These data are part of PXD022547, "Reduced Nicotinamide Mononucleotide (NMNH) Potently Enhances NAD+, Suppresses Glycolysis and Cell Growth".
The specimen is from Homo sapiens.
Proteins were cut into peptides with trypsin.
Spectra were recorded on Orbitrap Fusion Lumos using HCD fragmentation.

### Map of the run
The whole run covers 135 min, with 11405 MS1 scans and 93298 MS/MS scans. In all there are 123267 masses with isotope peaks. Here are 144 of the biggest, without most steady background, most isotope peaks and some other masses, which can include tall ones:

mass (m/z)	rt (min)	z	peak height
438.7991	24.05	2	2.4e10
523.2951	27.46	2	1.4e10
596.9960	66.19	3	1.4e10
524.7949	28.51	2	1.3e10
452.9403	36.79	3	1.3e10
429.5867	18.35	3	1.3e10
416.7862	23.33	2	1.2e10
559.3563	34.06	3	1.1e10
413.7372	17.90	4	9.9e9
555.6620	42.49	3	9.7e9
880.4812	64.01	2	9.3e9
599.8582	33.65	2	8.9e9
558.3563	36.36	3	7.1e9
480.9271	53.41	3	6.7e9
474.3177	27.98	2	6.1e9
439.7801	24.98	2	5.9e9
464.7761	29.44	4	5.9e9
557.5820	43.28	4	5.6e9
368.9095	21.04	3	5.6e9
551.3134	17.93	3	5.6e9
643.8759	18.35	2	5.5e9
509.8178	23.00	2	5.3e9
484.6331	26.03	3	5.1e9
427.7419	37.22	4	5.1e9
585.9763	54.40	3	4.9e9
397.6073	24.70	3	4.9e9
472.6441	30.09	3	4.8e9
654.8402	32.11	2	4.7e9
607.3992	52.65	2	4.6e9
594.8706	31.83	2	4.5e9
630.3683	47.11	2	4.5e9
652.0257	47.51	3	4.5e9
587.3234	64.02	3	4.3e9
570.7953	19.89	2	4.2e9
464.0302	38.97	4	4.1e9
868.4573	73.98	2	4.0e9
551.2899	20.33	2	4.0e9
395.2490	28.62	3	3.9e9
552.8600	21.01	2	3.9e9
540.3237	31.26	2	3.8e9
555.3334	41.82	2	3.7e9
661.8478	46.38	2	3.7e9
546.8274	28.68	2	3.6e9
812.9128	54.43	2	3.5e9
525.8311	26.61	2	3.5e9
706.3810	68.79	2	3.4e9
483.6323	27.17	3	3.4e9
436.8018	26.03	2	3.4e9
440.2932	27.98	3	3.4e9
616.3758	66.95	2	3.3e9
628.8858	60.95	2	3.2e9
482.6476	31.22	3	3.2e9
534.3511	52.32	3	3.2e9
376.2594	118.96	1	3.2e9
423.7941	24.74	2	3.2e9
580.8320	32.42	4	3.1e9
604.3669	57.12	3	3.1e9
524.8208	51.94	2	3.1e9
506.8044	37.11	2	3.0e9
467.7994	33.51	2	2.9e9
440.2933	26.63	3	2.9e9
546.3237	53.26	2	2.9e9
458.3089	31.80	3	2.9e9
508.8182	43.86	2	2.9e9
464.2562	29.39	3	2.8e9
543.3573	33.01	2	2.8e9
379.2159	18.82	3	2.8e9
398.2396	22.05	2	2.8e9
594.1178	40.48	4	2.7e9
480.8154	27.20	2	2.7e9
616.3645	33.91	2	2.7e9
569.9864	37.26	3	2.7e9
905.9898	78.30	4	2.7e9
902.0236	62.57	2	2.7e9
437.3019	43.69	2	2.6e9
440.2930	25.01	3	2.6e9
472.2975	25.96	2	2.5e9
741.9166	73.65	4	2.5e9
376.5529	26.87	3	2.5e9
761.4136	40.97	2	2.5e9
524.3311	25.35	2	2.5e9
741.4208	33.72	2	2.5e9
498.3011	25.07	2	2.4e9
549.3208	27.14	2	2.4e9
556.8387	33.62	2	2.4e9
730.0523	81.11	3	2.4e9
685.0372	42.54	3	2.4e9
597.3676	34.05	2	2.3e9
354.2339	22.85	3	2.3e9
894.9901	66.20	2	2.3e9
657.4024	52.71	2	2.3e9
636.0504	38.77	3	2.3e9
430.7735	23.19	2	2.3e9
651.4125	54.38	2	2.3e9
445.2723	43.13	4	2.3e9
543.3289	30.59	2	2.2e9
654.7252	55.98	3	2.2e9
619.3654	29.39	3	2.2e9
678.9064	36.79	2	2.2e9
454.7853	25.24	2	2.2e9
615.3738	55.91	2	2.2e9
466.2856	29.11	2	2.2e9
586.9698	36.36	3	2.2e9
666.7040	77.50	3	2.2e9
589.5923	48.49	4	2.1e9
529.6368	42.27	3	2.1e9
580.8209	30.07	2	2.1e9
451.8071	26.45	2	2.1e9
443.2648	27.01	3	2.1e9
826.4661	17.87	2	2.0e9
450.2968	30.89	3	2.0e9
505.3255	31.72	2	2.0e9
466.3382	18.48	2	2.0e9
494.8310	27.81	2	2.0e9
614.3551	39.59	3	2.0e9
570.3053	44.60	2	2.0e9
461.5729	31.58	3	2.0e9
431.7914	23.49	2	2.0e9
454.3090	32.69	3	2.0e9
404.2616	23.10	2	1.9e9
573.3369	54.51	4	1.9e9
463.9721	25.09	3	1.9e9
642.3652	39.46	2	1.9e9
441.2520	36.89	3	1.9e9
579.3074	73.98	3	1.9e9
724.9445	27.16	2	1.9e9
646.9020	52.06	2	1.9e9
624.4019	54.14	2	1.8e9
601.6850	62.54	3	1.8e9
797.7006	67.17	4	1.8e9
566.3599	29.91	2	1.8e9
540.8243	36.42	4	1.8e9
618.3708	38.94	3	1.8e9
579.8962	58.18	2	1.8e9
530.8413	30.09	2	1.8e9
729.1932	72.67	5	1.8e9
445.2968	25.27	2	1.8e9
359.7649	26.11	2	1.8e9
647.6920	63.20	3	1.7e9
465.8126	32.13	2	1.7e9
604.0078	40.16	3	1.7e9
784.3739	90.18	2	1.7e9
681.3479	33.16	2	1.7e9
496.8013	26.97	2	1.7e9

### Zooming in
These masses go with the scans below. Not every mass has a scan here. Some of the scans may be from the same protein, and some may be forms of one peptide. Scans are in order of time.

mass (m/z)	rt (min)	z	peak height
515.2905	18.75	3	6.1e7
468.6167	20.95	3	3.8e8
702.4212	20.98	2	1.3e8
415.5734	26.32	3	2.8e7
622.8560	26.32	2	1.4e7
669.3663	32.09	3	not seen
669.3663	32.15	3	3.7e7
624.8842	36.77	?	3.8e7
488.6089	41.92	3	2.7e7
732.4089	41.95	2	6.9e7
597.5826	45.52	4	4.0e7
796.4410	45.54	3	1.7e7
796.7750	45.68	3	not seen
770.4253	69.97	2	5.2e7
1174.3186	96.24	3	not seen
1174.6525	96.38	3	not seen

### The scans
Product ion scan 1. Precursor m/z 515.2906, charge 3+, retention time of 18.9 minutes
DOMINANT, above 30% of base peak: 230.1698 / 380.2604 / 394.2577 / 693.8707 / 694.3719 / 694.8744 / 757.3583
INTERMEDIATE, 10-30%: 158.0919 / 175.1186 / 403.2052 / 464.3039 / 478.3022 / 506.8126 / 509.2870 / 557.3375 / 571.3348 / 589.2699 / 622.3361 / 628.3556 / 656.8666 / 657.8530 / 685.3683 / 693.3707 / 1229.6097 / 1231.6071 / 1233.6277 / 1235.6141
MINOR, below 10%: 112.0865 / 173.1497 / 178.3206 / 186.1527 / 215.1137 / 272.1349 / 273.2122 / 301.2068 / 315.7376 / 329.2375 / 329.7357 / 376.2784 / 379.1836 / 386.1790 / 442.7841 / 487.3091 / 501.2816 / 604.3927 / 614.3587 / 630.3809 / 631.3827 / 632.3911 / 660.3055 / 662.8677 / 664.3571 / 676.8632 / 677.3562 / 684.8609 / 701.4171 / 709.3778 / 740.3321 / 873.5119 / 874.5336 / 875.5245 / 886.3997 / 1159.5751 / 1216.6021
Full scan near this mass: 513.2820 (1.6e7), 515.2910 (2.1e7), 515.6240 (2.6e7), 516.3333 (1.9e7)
Marked peaks:
y1 +R: 175.1186
y4 +NGG: 403.2052
y6 +GE: 589.2699
y7 +A: 660.3055
y8 +P: 757.3583
y8^2+: 379.1836
y9 +E: 886.3997
y10^2+ +K[+229.1629]: 622.3361
b1 +[+229.1629]-A: 301.2068
b2^2+ +K[+229.1629]: 329.7357
b3^2+ +E: 394.2577
b4^2+ +P: 442.7841
b5^2+ +A: 478.3022
b6^2+ +G: 506.8126
b7^2+ +E: 571.3348
b8^2+ +N: 628.3556
b9^2+ +G: 656.8666
y1-NH3: 158.0919
y2-NH3: 215.1137
y3-NH3: 272.1349
y4-NH3: 386.1790
y8-NH3: 740.3321
b10-NH3^2+: 676.8632
a1: 273.2122
p-H2O^3+: 509.2870
int. K[+229.1629]E: 487.3091
imm(R-NH3): 112.0865
intact tag: 230.1698
First choice: [+229.1629]-AK[+229.1629]EPAGENGGR
Probability: 99%
From: NADPH--cytochrome P450 reductase (POR, P16435)

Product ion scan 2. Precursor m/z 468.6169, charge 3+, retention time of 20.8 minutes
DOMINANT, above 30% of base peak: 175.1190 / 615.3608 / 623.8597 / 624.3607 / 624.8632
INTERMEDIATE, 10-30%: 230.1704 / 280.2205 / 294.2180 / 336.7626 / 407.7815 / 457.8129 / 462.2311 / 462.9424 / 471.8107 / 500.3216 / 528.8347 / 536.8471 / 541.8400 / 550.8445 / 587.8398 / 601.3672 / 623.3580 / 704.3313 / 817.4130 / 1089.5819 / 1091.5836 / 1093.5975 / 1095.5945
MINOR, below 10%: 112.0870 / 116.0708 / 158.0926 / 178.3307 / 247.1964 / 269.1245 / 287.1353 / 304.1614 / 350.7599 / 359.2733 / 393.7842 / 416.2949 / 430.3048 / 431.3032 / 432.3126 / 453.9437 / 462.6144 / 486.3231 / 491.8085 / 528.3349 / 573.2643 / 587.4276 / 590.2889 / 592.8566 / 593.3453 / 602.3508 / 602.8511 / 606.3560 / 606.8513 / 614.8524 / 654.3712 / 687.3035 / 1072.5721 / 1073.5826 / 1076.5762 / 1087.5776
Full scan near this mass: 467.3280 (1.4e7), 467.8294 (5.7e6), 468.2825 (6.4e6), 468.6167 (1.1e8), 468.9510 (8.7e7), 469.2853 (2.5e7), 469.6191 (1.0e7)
Marked peaks:
y1 +R: 175.1190
y2 +E: 304.1614
y4 +GT: 462.2311
y5 +Q: 590.2889
y6 +N: 704.3313
y7 +L: 817.4130
b1 +[+229.1629]-K[+229.1629]: 587.4276
b1^2+: 294.2180
b2^2+ +L: 350.7599
b3^2+ +N: 407.7815
b4^2+ +Q: 471.8107
b5^2+ +G: 500.3216
b6^2+ +T: 550.8445
b7^2+ +E: 615.3608
y1-NH3: 158.0926
y2-NH3: 287.1353
y5-NH3: 573.2643
y6-NH3: 687.3035
b5-NH3^2+: 491.8085
b6-H2O^2+: 541.8400
b7-H2O^2+: 606.3560
b7-NH3^2+: 606.8513
p-H2O^3+: 462.6144
p-NH3^3+: 462.9424
imm(R-NH3): 112.0870
intact tag: 230.1704
First choice: [+229.1629]-K[+229.1629]LNQGTER
Probability: 99%
From: NADPH--cytochrome P450 reductase (POR, P16435)

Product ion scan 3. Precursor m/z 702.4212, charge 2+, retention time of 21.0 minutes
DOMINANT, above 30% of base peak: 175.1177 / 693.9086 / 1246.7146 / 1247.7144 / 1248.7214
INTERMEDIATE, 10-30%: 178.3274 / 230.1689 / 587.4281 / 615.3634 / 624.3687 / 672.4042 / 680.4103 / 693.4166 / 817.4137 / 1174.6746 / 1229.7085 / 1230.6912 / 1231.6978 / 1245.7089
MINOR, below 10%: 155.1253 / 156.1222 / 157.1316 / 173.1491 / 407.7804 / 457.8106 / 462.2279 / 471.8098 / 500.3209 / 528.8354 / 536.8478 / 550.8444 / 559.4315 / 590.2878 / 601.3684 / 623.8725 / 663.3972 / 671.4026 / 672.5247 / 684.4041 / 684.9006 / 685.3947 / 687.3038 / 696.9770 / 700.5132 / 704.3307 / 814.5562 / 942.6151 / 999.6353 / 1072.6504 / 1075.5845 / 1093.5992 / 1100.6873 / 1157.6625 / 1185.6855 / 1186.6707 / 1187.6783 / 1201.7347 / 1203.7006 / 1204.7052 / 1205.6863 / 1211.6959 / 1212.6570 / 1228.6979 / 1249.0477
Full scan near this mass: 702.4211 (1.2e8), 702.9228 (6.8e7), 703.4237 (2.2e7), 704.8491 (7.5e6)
The same neutral mass as scan 2, in a different charge state and at about the same time. Shared peaks include that scan's b5^2+, b6^2+, b7^2+, y1, y4, y5, y6 and y7.
Marked peaks:
y1 +R: 175.1177
y4 +GTE: 462.2279
y5 +Q: 590.2878
y6 +N: 704.3307
y7 +L: 817.4137
b1 +[+229.1629]-K[+229.1629]: 587.4281
b2 +L: 700.5132
b3 +N: 814.5562
b4 +Q: 942.6151
b4^2+: 471.8098
b5 +G: 999.6353
b5^2+: 500.3209
b6 +T: 1100.6873
b6^2+: 550.8444
b7 +E: 1229.7085
b7^2+: 615.3634
y6-NH3: 687.3038
b7-H2O: 1211.6959
a1: 559.4315
a2: 672.5247
a7: 1201.7347
p-H2O^2+: 693.4166
p-NH3^2+: 693.9086
intact tag: 230.1689
First choice: [+229.1629]-K[+229.1629]LNQGTER
Probability: 99%
From: NADPH--cytochrome P450 reductase (POR, P16435)

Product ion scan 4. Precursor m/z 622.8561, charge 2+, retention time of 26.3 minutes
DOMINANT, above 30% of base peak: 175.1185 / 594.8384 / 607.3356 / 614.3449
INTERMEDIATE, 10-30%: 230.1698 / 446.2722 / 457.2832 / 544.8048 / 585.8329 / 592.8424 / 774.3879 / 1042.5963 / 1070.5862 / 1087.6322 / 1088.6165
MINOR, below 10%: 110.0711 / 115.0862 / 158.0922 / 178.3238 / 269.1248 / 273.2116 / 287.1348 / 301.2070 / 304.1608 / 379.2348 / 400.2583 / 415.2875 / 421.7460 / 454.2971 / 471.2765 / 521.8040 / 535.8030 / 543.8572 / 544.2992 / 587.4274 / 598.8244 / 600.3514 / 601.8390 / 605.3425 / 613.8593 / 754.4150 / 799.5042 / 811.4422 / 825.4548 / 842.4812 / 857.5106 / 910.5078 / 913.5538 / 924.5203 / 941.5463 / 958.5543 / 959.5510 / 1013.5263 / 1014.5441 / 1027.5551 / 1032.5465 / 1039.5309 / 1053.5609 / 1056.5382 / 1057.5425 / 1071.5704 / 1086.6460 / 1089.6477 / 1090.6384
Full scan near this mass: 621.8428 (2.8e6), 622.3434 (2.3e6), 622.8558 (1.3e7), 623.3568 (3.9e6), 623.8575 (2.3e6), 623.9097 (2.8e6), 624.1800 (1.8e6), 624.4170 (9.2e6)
Marked peaks:
y1 +R: 175.1185
y2 +E: 304.1608
y7: 774.3879
b1 +[+229.1629]-A: 301.2070
b6: 842.4812
b6^2+: 421.7460
b7 +V: 941.5463
b7^2+: 471.2765
b8 +E: 1070.5862
b8^2+: 535.8030
y1-NH3: 158.0922
y2-NH3: 287.1348
b2-NH3: 454.2971
b6-NH3: 825.4548
b7-NH3: 924.5203
b8-NH3: 1053.5609
a1: 273.2116
a7: 913.5538
a8: 1042.5963
p-H2O^2+: 613.8593
p-NH3^2+: 614.3449
intact tag: 230.1698
First choice: [+229.1629]-AR[+14.0157]GWAGVER
Probability: 90%
From: UPF0696 protein C11orf68 (C11orf68, Q9H3H3)

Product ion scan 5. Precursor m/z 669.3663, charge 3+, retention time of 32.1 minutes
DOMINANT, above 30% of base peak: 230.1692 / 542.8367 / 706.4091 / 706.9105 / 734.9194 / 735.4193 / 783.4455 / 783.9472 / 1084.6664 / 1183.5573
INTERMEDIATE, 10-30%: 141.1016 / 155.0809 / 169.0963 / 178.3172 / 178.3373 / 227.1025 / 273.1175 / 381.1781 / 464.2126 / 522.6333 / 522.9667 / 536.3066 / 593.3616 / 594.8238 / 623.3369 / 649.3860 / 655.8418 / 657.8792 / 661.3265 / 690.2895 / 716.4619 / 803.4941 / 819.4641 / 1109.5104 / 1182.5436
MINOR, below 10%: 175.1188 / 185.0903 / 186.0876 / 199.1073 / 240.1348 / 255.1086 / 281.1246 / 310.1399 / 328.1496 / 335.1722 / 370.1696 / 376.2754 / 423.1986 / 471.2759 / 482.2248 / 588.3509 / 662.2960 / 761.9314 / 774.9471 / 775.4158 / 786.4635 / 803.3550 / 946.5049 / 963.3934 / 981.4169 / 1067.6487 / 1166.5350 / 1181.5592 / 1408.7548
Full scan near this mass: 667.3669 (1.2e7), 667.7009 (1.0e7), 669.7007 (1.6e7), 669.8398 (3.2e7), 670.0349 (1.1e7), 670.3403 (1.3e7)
Marked peaks:
y1 +R: 175.1188
y4 +PSK[+229.1629]: 716.4619
y5 +S: 803.4941
y8 +PAI: 1084.6664
y8^2+: 542.8367
y9^2+ +T: 593.3616
y10^2+ +E: 657.8792
y11^2+ +P: 706.4091
y12^2+ +G: 734.9194
y13^2+ +P: 783.4455
b3 +AGG: 186.0876
b4 +S: 273.1175
b5 +P: 370.1696
y5-NH3: 786.4635
y8-NH3: 1067.6487
b4-H2O: 255.1086
b6-H2O: 423.1986
int. PET-H2O: 310.1399
int. PET: 328.1496
int. PGPE: 381.1781
int. PGPET: 482.2248
intact tag: 230.1692
y11^2+ M+1: 706.9105
First choice: AGGSPAPGPETPAISPSK[+229.1629]R
Probability: 99%
From: Deoxyuridine 5'-triphosphate nucleotidohydrolase, mitochondrial (DUT, P33316)

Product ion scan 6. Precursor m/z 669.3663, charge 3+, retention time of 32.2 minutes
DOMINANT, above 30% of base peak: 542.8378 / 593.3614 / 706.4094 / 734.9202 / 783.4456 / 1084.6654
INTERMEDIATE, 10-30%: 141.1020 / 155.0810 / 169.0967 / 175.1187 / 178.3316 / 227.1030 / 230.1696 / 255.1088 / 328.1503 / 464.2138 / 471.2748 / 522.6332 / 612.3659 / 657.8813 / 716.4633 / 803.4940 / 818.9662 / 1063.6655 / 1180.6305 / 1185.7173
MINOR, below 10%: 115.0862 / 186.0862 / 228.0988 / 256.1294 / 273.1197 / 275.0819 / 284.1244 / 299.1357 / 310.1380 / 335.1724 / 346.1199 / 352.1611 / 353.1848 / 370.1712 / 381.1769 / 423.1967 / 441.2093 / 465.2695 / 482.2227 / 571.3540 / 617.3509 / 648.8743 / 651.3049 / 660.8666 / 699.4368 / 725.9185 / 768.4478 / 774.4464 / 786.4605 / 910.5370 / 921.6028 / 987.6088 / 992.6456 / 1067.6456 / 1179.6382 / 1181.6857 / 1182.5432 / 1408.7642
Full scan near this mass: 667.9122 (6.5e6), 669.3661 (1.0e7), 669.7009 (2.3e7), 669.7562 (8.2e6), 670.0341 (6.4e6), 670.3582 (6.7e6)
Same precursor as scan 5 and at about the same time. Shared peaks include scan 5's y5, y8, y8^2+, y9^2+, y10^2+, y11^2+, y12^2+ and y13^2+.
Marked peaks:
y1 +R: 175.1187
y4 +PSK[+229.1629]: 716.4633
y5 +S: 803.4940
y7 +AI: 987.6088
y8 +P: 1084.6654
y8^2+: 542.8378
y9 +T: 1185.7173
y9^2+: 593.3614
y10^2+ +E: 657.8813
y11^2+ +P: 706.4094
y12^2+ +G: 734.9202
y13^2+ +P: 783.4456
y14^2+ +A: 818.9662
b3 +AGG: 186.0862
b4 +S: 273.1197
b5 +P: 370.1712
b6 +A: 441.2093
y4-NH3: 699.4368
y5-NH3: 786.4605
y8-NH3: 1067.6456
y10-H2O^2+: 648.8743
y12-H2O^2+: 725.9185
y13-H2O^2+: 774.4464
b4-H2O: 255.1088
b5-H2O: 352.1611
b6-H2O: 423.1967
int. PA-CO: 141.1020
int. PG: 155.0810
int. PA: 169.0967
int. PE: 227.1030
int. SPA: 256.1294
int. GPE: 284.1244
int. GGSP: 299.1357
int. PET-H2O: 310.1380
int. PET: 328.1503
int. SPAP: 353.1848
int. PGPE: 381.1769
int. PGPET: 482.2227
intact tag: 230.1696
First choice: AGGSPAPGPETPAISPSK[+229.1629]R
Probability: 99%
From: Deoxyuridine 5'-triphosphate nucleotidohydrolase, mitochondrial (DUT, P33316)

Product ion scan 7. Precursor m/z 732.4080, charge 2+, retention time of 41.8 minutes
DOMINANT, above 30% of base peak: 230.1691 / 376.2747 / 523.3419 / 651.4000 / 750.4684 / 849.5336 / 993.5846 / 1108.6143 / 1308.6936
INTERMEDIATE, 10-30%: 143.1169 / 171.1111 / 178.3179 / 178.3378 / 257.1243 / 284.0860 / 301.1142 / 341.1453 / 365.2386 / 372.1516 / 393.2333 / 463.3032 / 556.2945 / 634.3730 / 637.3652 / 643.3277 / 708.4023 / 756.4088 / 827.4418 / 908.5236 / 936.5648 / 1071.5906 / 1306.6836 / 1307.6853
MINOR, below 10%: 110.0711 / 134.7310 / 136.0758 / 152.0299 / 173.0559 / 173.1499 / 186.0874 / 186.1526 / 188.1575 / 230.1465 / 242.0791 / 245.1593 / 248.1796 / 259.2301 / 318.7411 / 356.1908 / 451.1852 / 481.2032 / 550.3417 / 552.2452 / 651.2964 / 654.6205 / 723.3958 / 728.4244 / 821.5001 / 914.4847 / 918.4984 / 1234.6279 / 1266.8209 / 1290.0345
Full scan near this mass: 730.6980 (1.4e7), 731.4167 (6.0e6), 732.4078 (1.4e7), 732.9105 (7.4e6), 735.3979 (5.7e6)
Marked peaks:
y1 +K[+229.1629]: 376.2747
y2 +S: 463.3032
y3 +S: 550.3417
y4 +S: 637.3652
y5 +A: 708.4023
y6 +I: 821.5001
y7 +S: 908.5236
y8 +Y: 1071.5906
b1 +[+229.1629]-Y: 393.2333
b2 +Y: 556.2945
b3 +S: 643.3277
b4 +I: 756.4088
b5 +A: 827.4418
b6 +S: 914.4847
a1: 365.2386
p-H2O^2+: 723.3958
imm(Y): 136.0758
intact tag: 230.1691
First choice: [+229.1629]-YYSIASSSK[+229.1629]
Probability: 99%
From: NADPH--cytochrome P450 reductase (POR, P16435)

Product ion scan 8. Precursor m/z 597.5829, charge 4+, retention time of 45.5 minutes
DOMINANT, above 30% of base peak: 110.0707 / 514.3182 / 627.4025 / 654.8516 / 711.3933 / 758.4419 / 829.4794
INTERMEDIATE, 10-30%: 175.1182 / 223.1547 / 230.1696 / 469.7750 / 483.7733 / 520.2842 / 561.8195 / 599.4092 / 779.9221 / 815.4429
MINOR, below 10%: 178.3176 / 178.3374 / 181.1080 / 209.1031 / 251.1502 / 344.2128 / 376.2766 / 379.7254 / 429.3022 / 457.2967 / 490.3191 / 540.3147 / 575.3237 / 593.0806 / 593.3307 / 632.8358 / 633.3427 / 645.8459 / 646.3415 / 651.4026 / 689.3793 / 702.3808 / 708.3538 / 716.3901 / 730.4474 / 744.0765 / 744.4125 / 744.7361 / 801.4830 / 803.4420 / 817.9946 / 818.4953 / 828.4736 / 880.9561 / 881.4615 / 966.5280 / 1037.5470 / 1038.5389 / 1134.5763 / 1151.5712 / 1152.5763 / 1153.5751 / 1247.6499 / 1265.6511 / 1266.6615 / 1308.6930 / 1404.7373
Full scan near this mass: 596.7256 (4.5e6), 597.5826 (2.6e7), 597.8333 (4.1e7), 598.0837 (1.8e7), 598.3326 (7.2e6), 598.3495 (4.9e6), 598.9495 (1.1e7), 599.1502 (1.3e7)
Marked peaks:
y1 +R: 175.1182
y6: 708.3538
y8^2+ +GK[+229.1629]: 561.8195
y10 +DA: 1308.6930
y10^2+: 654.8516
y11^2+ +I: 711.3933
y12^2+ +H: 779.9221
y12^3+: 520.2842
y13^2+ +A: 815.4429
y14^2+ +M: 880.9561
b1 +[+229.1629]-N: 344.2128
b2 +I: 457.2967
b3 +G: 514.3182
b4 +I: 627.4025
b5 +M: 758.4419
b6 +A: 829.4794
b7^2+ +H: 483.7733
b8^2+ +I: 540.3147
b10^2+ +DA: 633.3427
y10-H2O^2+: 645.8459
y10-NH3^2+: 646.3415
y11-H2O^2+: 702.3808
a2: 429.3022
a4: 599.4092
a5: 730.4474
a6: 801.4830
p-H2O^4+: 593.0806
p-NH3^4+: 593.3307
int. AH-CO: 181.1080
int. AH: 209.1031
int. HI-CO: 223.1547
int. HI: 251.1502
imm(H): 110.0707
intact tag: 230.1696
y14^2+ M+1: 881.4615
First choice: [+229.1629]-NIGIMAHIDAGK[+229.1629]TTTTER
Probability: 99%
From: Ribosome-releasing factor 2, mitochondrial (GFM2, Q969S9)

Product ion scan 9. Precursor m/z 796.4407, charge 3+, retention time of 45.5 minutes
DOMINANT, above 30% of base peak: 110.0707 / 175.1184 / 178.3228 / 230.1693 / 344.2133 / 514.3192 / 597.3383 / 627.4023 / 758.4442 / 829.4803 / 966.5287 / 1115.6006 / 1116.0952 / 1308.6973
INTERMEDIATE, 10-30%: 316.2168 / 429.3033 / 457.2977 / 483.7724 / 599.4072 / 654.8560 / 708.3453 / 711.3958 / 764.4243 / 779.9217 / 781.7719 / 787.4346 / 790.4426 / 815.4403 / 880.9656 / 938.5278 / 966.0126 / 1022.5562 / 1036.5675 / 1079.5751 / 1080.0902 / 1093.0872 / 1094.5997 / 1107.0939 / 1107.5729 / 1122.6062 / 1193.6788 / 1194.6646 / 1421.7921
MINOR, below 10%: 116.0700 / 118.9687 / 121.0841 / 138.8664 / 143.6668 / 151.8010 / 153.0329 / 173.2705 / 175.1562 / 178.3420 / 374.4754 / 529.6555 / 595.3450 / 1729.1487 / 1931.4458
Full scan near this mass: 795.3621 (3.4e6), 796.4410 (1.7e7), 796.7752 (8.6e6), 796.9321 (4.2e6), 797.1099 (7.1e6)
Same neutral mass as scan 8, at another charge and at about the same time. Shared peaks include that scan's y1, y6, y10, y10^2+, y11^2+, y12^2+, y13^2+ and y14^2+.
Marked peaks:
y1 +R: 175.1184
y6: 708.3453
y9 +AGK[+229.1629]: 1193.6788
y9^2+: 597.3383
y10 +D: 1308.6973
y10^2+: 654.8560
y11 +I: 1421.7921
y11^2+: 711.3958
y12^2+ +H: 779.9217
y13^2+ +A: 815.4403
y14^2+ +M: 880.9656
y16^2+ +GI: 966.0126
y17^2+ +I: 1022.5562
b1 +[+229.1629]-N: 344.2133
b2 +I: 457.2977
b3 +G: 514.3192
b4 +I: 627.4023
b5 +M: 758.4442
b6 +A: 829.4803
b7 +H: 966.5287
b7^2+: 483.7724
b9 +ID: 1194.6646
b17^2+: 1107.0939
a1: 316.2168
a2: 429.3033
a4: 599.4072
p-H2O^3+: 790.4426
imm(H): 110.0707
intact tag: 230.1693
First choice: [+229.1629]-NIGIMAHIDAGK[+229.1629]TTTTER
Probability: 99%
From: Ribosome-releasing factor 2, mitochondrial (GFM2, Q969S9)

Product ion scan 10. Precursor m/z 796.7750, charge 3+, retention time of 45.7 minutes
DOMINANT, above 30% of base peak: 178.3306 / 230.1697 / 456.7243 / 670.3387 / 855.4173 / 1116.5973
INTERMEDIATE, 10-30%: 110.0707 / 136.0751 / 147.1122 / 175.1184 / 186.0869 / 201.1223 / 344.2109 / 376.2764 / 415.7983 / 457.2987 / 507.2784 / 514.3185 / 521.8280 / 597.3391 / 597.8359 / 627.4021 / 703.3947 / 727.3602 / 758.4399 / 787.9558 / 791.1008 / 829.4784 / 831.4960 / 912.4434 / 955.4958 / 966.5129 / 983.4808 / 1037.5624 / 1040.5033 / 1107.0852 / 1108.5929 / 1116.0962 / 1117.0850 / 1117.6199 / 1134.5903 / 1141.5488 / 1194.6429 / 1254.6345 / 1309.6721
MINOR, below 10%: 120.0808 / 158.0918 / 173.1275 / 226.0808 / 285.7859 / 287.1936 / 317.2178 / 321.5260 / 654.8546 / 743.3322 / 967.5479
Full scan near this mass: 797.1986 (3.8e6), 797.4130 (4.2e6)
Marked peaks:
y1 +R: 175.1184
y9^2+: 597.3391
y10^2+ +D: 654.8546
b1 +[+229.1629]-N: 344.2109
b2 +I: 457.2987
b3 +G: 514.3185
b4 +I: 627.4021
b5 +M: 758.4399
b6 +A: 829.4784
b9 +HID: 1194.6429
b9^2+: 597.8359
b17^2+: 1107.0852
y1-NH3: 158.0918
b12-H2O^2+: 831.4960
imm(H): 110.0707
intact tag: 230.1697
First choice: [+229.1629]-NIGIMAHIDAGK[+229.1629]TTTTER picked at isotope +1
Probability: 99%
From: Ribosome-releasing factor 2, mitochondrial (GFM2, Q969S9)

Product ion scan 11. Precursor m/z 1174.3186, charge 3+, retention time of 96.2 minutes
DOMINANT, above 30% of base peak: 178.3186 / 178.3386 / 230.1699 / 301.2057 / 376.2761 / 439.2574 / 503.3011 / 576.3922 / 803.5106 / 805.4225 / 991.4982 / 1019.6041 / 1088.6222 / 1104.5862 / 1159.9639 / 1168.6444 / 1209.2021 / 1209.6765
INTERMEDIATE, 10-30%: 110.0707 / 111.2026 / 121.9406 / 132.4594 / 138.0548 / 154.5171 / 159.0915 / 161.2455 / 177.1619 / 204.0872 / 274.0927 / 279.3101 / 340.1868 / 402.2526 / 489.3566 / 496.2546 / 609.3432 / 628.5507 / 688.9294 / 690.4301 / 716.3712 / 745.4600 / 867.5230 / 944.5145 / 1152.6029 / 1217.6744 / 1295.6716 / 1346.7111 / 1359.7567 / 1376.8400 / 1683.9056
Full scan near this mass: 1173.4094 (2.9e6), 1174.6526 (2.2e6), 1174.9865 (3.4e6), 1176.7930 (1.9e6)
Marked peaks:
y1 +K[+229.1629]: 376.2761
y2 +L: 489.3566
y3 +S: 576.3922
y4 +N: 690.4301
y5 +I: 803.5106
y7 +SE: 1019.6041
y8 +K[+229.1629]: 1376.8400
y8^2+: 688.9294
y9^2+ +L: 745.4600
y17^2+: 1209.2021
b1 +[+229.1629]-A: 301.2057
b2 +T: 402.2526
b3 +T: 503.3011
b6 +STN: 805.4225
b7 +W: 991.4982
b8 +I: 1104.5862
b9 +L: 1217.6744
b10 +E: 1346.7111
p-NH3^3+: 1168.6444
imm(W): 159.0915
intact tag: 230.1699
First choice: [+229.1629]-ATTSTNWILESQNINELK[+229.1629]SEINSLK[+229.1629]
Probability: 99%
From: Peroxisomal membrane protein PEX14 (PEX14, O75381)

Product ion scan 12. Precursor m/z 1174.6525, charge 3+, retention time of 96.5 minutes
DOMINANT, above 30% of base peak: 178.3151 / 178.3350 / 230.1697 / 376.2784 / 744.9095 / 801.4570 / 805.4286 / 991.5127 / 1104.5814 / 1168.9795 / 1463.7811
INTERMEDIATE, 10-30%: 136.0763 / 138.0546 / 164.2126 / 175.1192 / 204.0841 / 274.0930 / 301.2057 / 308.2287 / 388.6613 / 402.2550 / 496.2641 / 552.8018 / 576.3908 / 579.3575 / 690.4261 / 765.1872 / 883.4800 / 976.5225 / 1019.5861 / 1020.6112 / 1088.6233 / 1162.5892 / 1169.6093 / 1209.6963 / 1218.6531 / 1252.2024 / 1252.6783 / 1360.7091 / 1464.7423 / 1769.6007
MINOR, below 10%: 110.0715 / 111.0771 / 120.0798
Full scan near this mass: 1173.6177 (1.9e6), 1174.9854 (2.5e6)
Marked peaks:
y1 +K[+229.1629]: 376.2784
y3 +SL: 576.3908
y4 +N: 690.4261
y7 +SEI: 1019.5861
b1 +[+229.1629]-A: 301.2057
b2 +T: 402.2550
b6: 805.4286
b7 +W: 991.5127
b8 +I: 1104.5814
b22-NH3^2+: 1464.7423
intact tag: 230.1697
First choice: [+229.1629]-ATTSTNWILESQNINELK[+229.1629]SEINSLK[+229.1629] picked at isotope +1
Probability: 80%
Not ruled out: other - 20%
From: Peroxisomal membrane protein PEX14 (PEX14, O75381), if the peptide is right

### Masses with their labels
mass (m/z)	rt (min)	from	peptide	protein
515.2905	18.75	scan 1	[+229.1629]-AK[+229.1629]EPAGENGGR	POR
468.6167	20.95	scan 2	[+229.1629]-K[+229.1629]LNQGTER	POR
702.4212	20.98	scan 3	[+229.1629]-K[+229.1629]LNQGTER	POR
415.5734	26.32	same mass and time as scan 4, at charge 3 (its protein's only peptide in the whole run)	[+229.1629]-AR[+14.0157]GWAGVER	C11orf68 (rests on one peptide)
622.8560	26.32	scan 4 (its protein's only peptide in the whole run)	[+229.1629]-AR[+14.0157]GWAGVER	C11orf68 (rests on one peptide)
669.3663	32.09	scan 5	AGGSPAPGPETPAISPSK[+229.1629]R	DUT
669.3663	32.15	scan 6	AGGSPAPGPETPAISPSK[+229.1629]R	DUT
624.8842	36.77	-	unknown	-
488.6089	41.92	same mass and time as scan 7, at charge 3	[+229.1629]-YYSIASSSK[+229.1629]	POR
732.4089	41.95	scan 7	[+229.1629]-YYSIASSSK[+229.1629]	POR
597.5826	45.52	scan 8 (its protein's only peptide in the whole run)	[+229.1629]-NIGIMAHIDAGK[+229.1629]TTTTER	GFM2 (rests on one peptide)
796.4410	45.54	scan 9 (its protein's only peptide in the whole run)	[+229.1629]-NIGIMAHIDAGK[+229.1629]TTTTER	GFM2 (rests on one peptide)
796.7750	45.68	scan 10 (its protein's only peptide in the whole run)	[+229.1629]-NIGIMAHIDAGK[+229.1629]TTTTER picked at isotope +1	GFM2 (rests on one peptide)
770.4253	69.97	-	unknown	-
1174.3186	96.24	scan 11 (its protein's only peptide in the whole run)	[+229.1629]-ATTSTNWILESQNINELK[+229.1629]SEINSLK[+229.1629]	PEX14 (rests on one peptide)
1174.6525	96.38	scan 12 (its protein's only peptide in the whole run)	[+229.1629]-ATTSTNWILESQNINELK[+229.1629]SEINSLK[+229.1629] picked at isotope +1 (uncertain)	PEX14, if the peptide is right (rests on one peptide)

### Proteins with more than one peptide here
- Scans 1, 2, 3 and 7: 3 peptides of NADPH--cytochrome P450 reductase (POR, P16435). These scans cover residues 291-298, 455-463 and 496-506 of its 677 residues.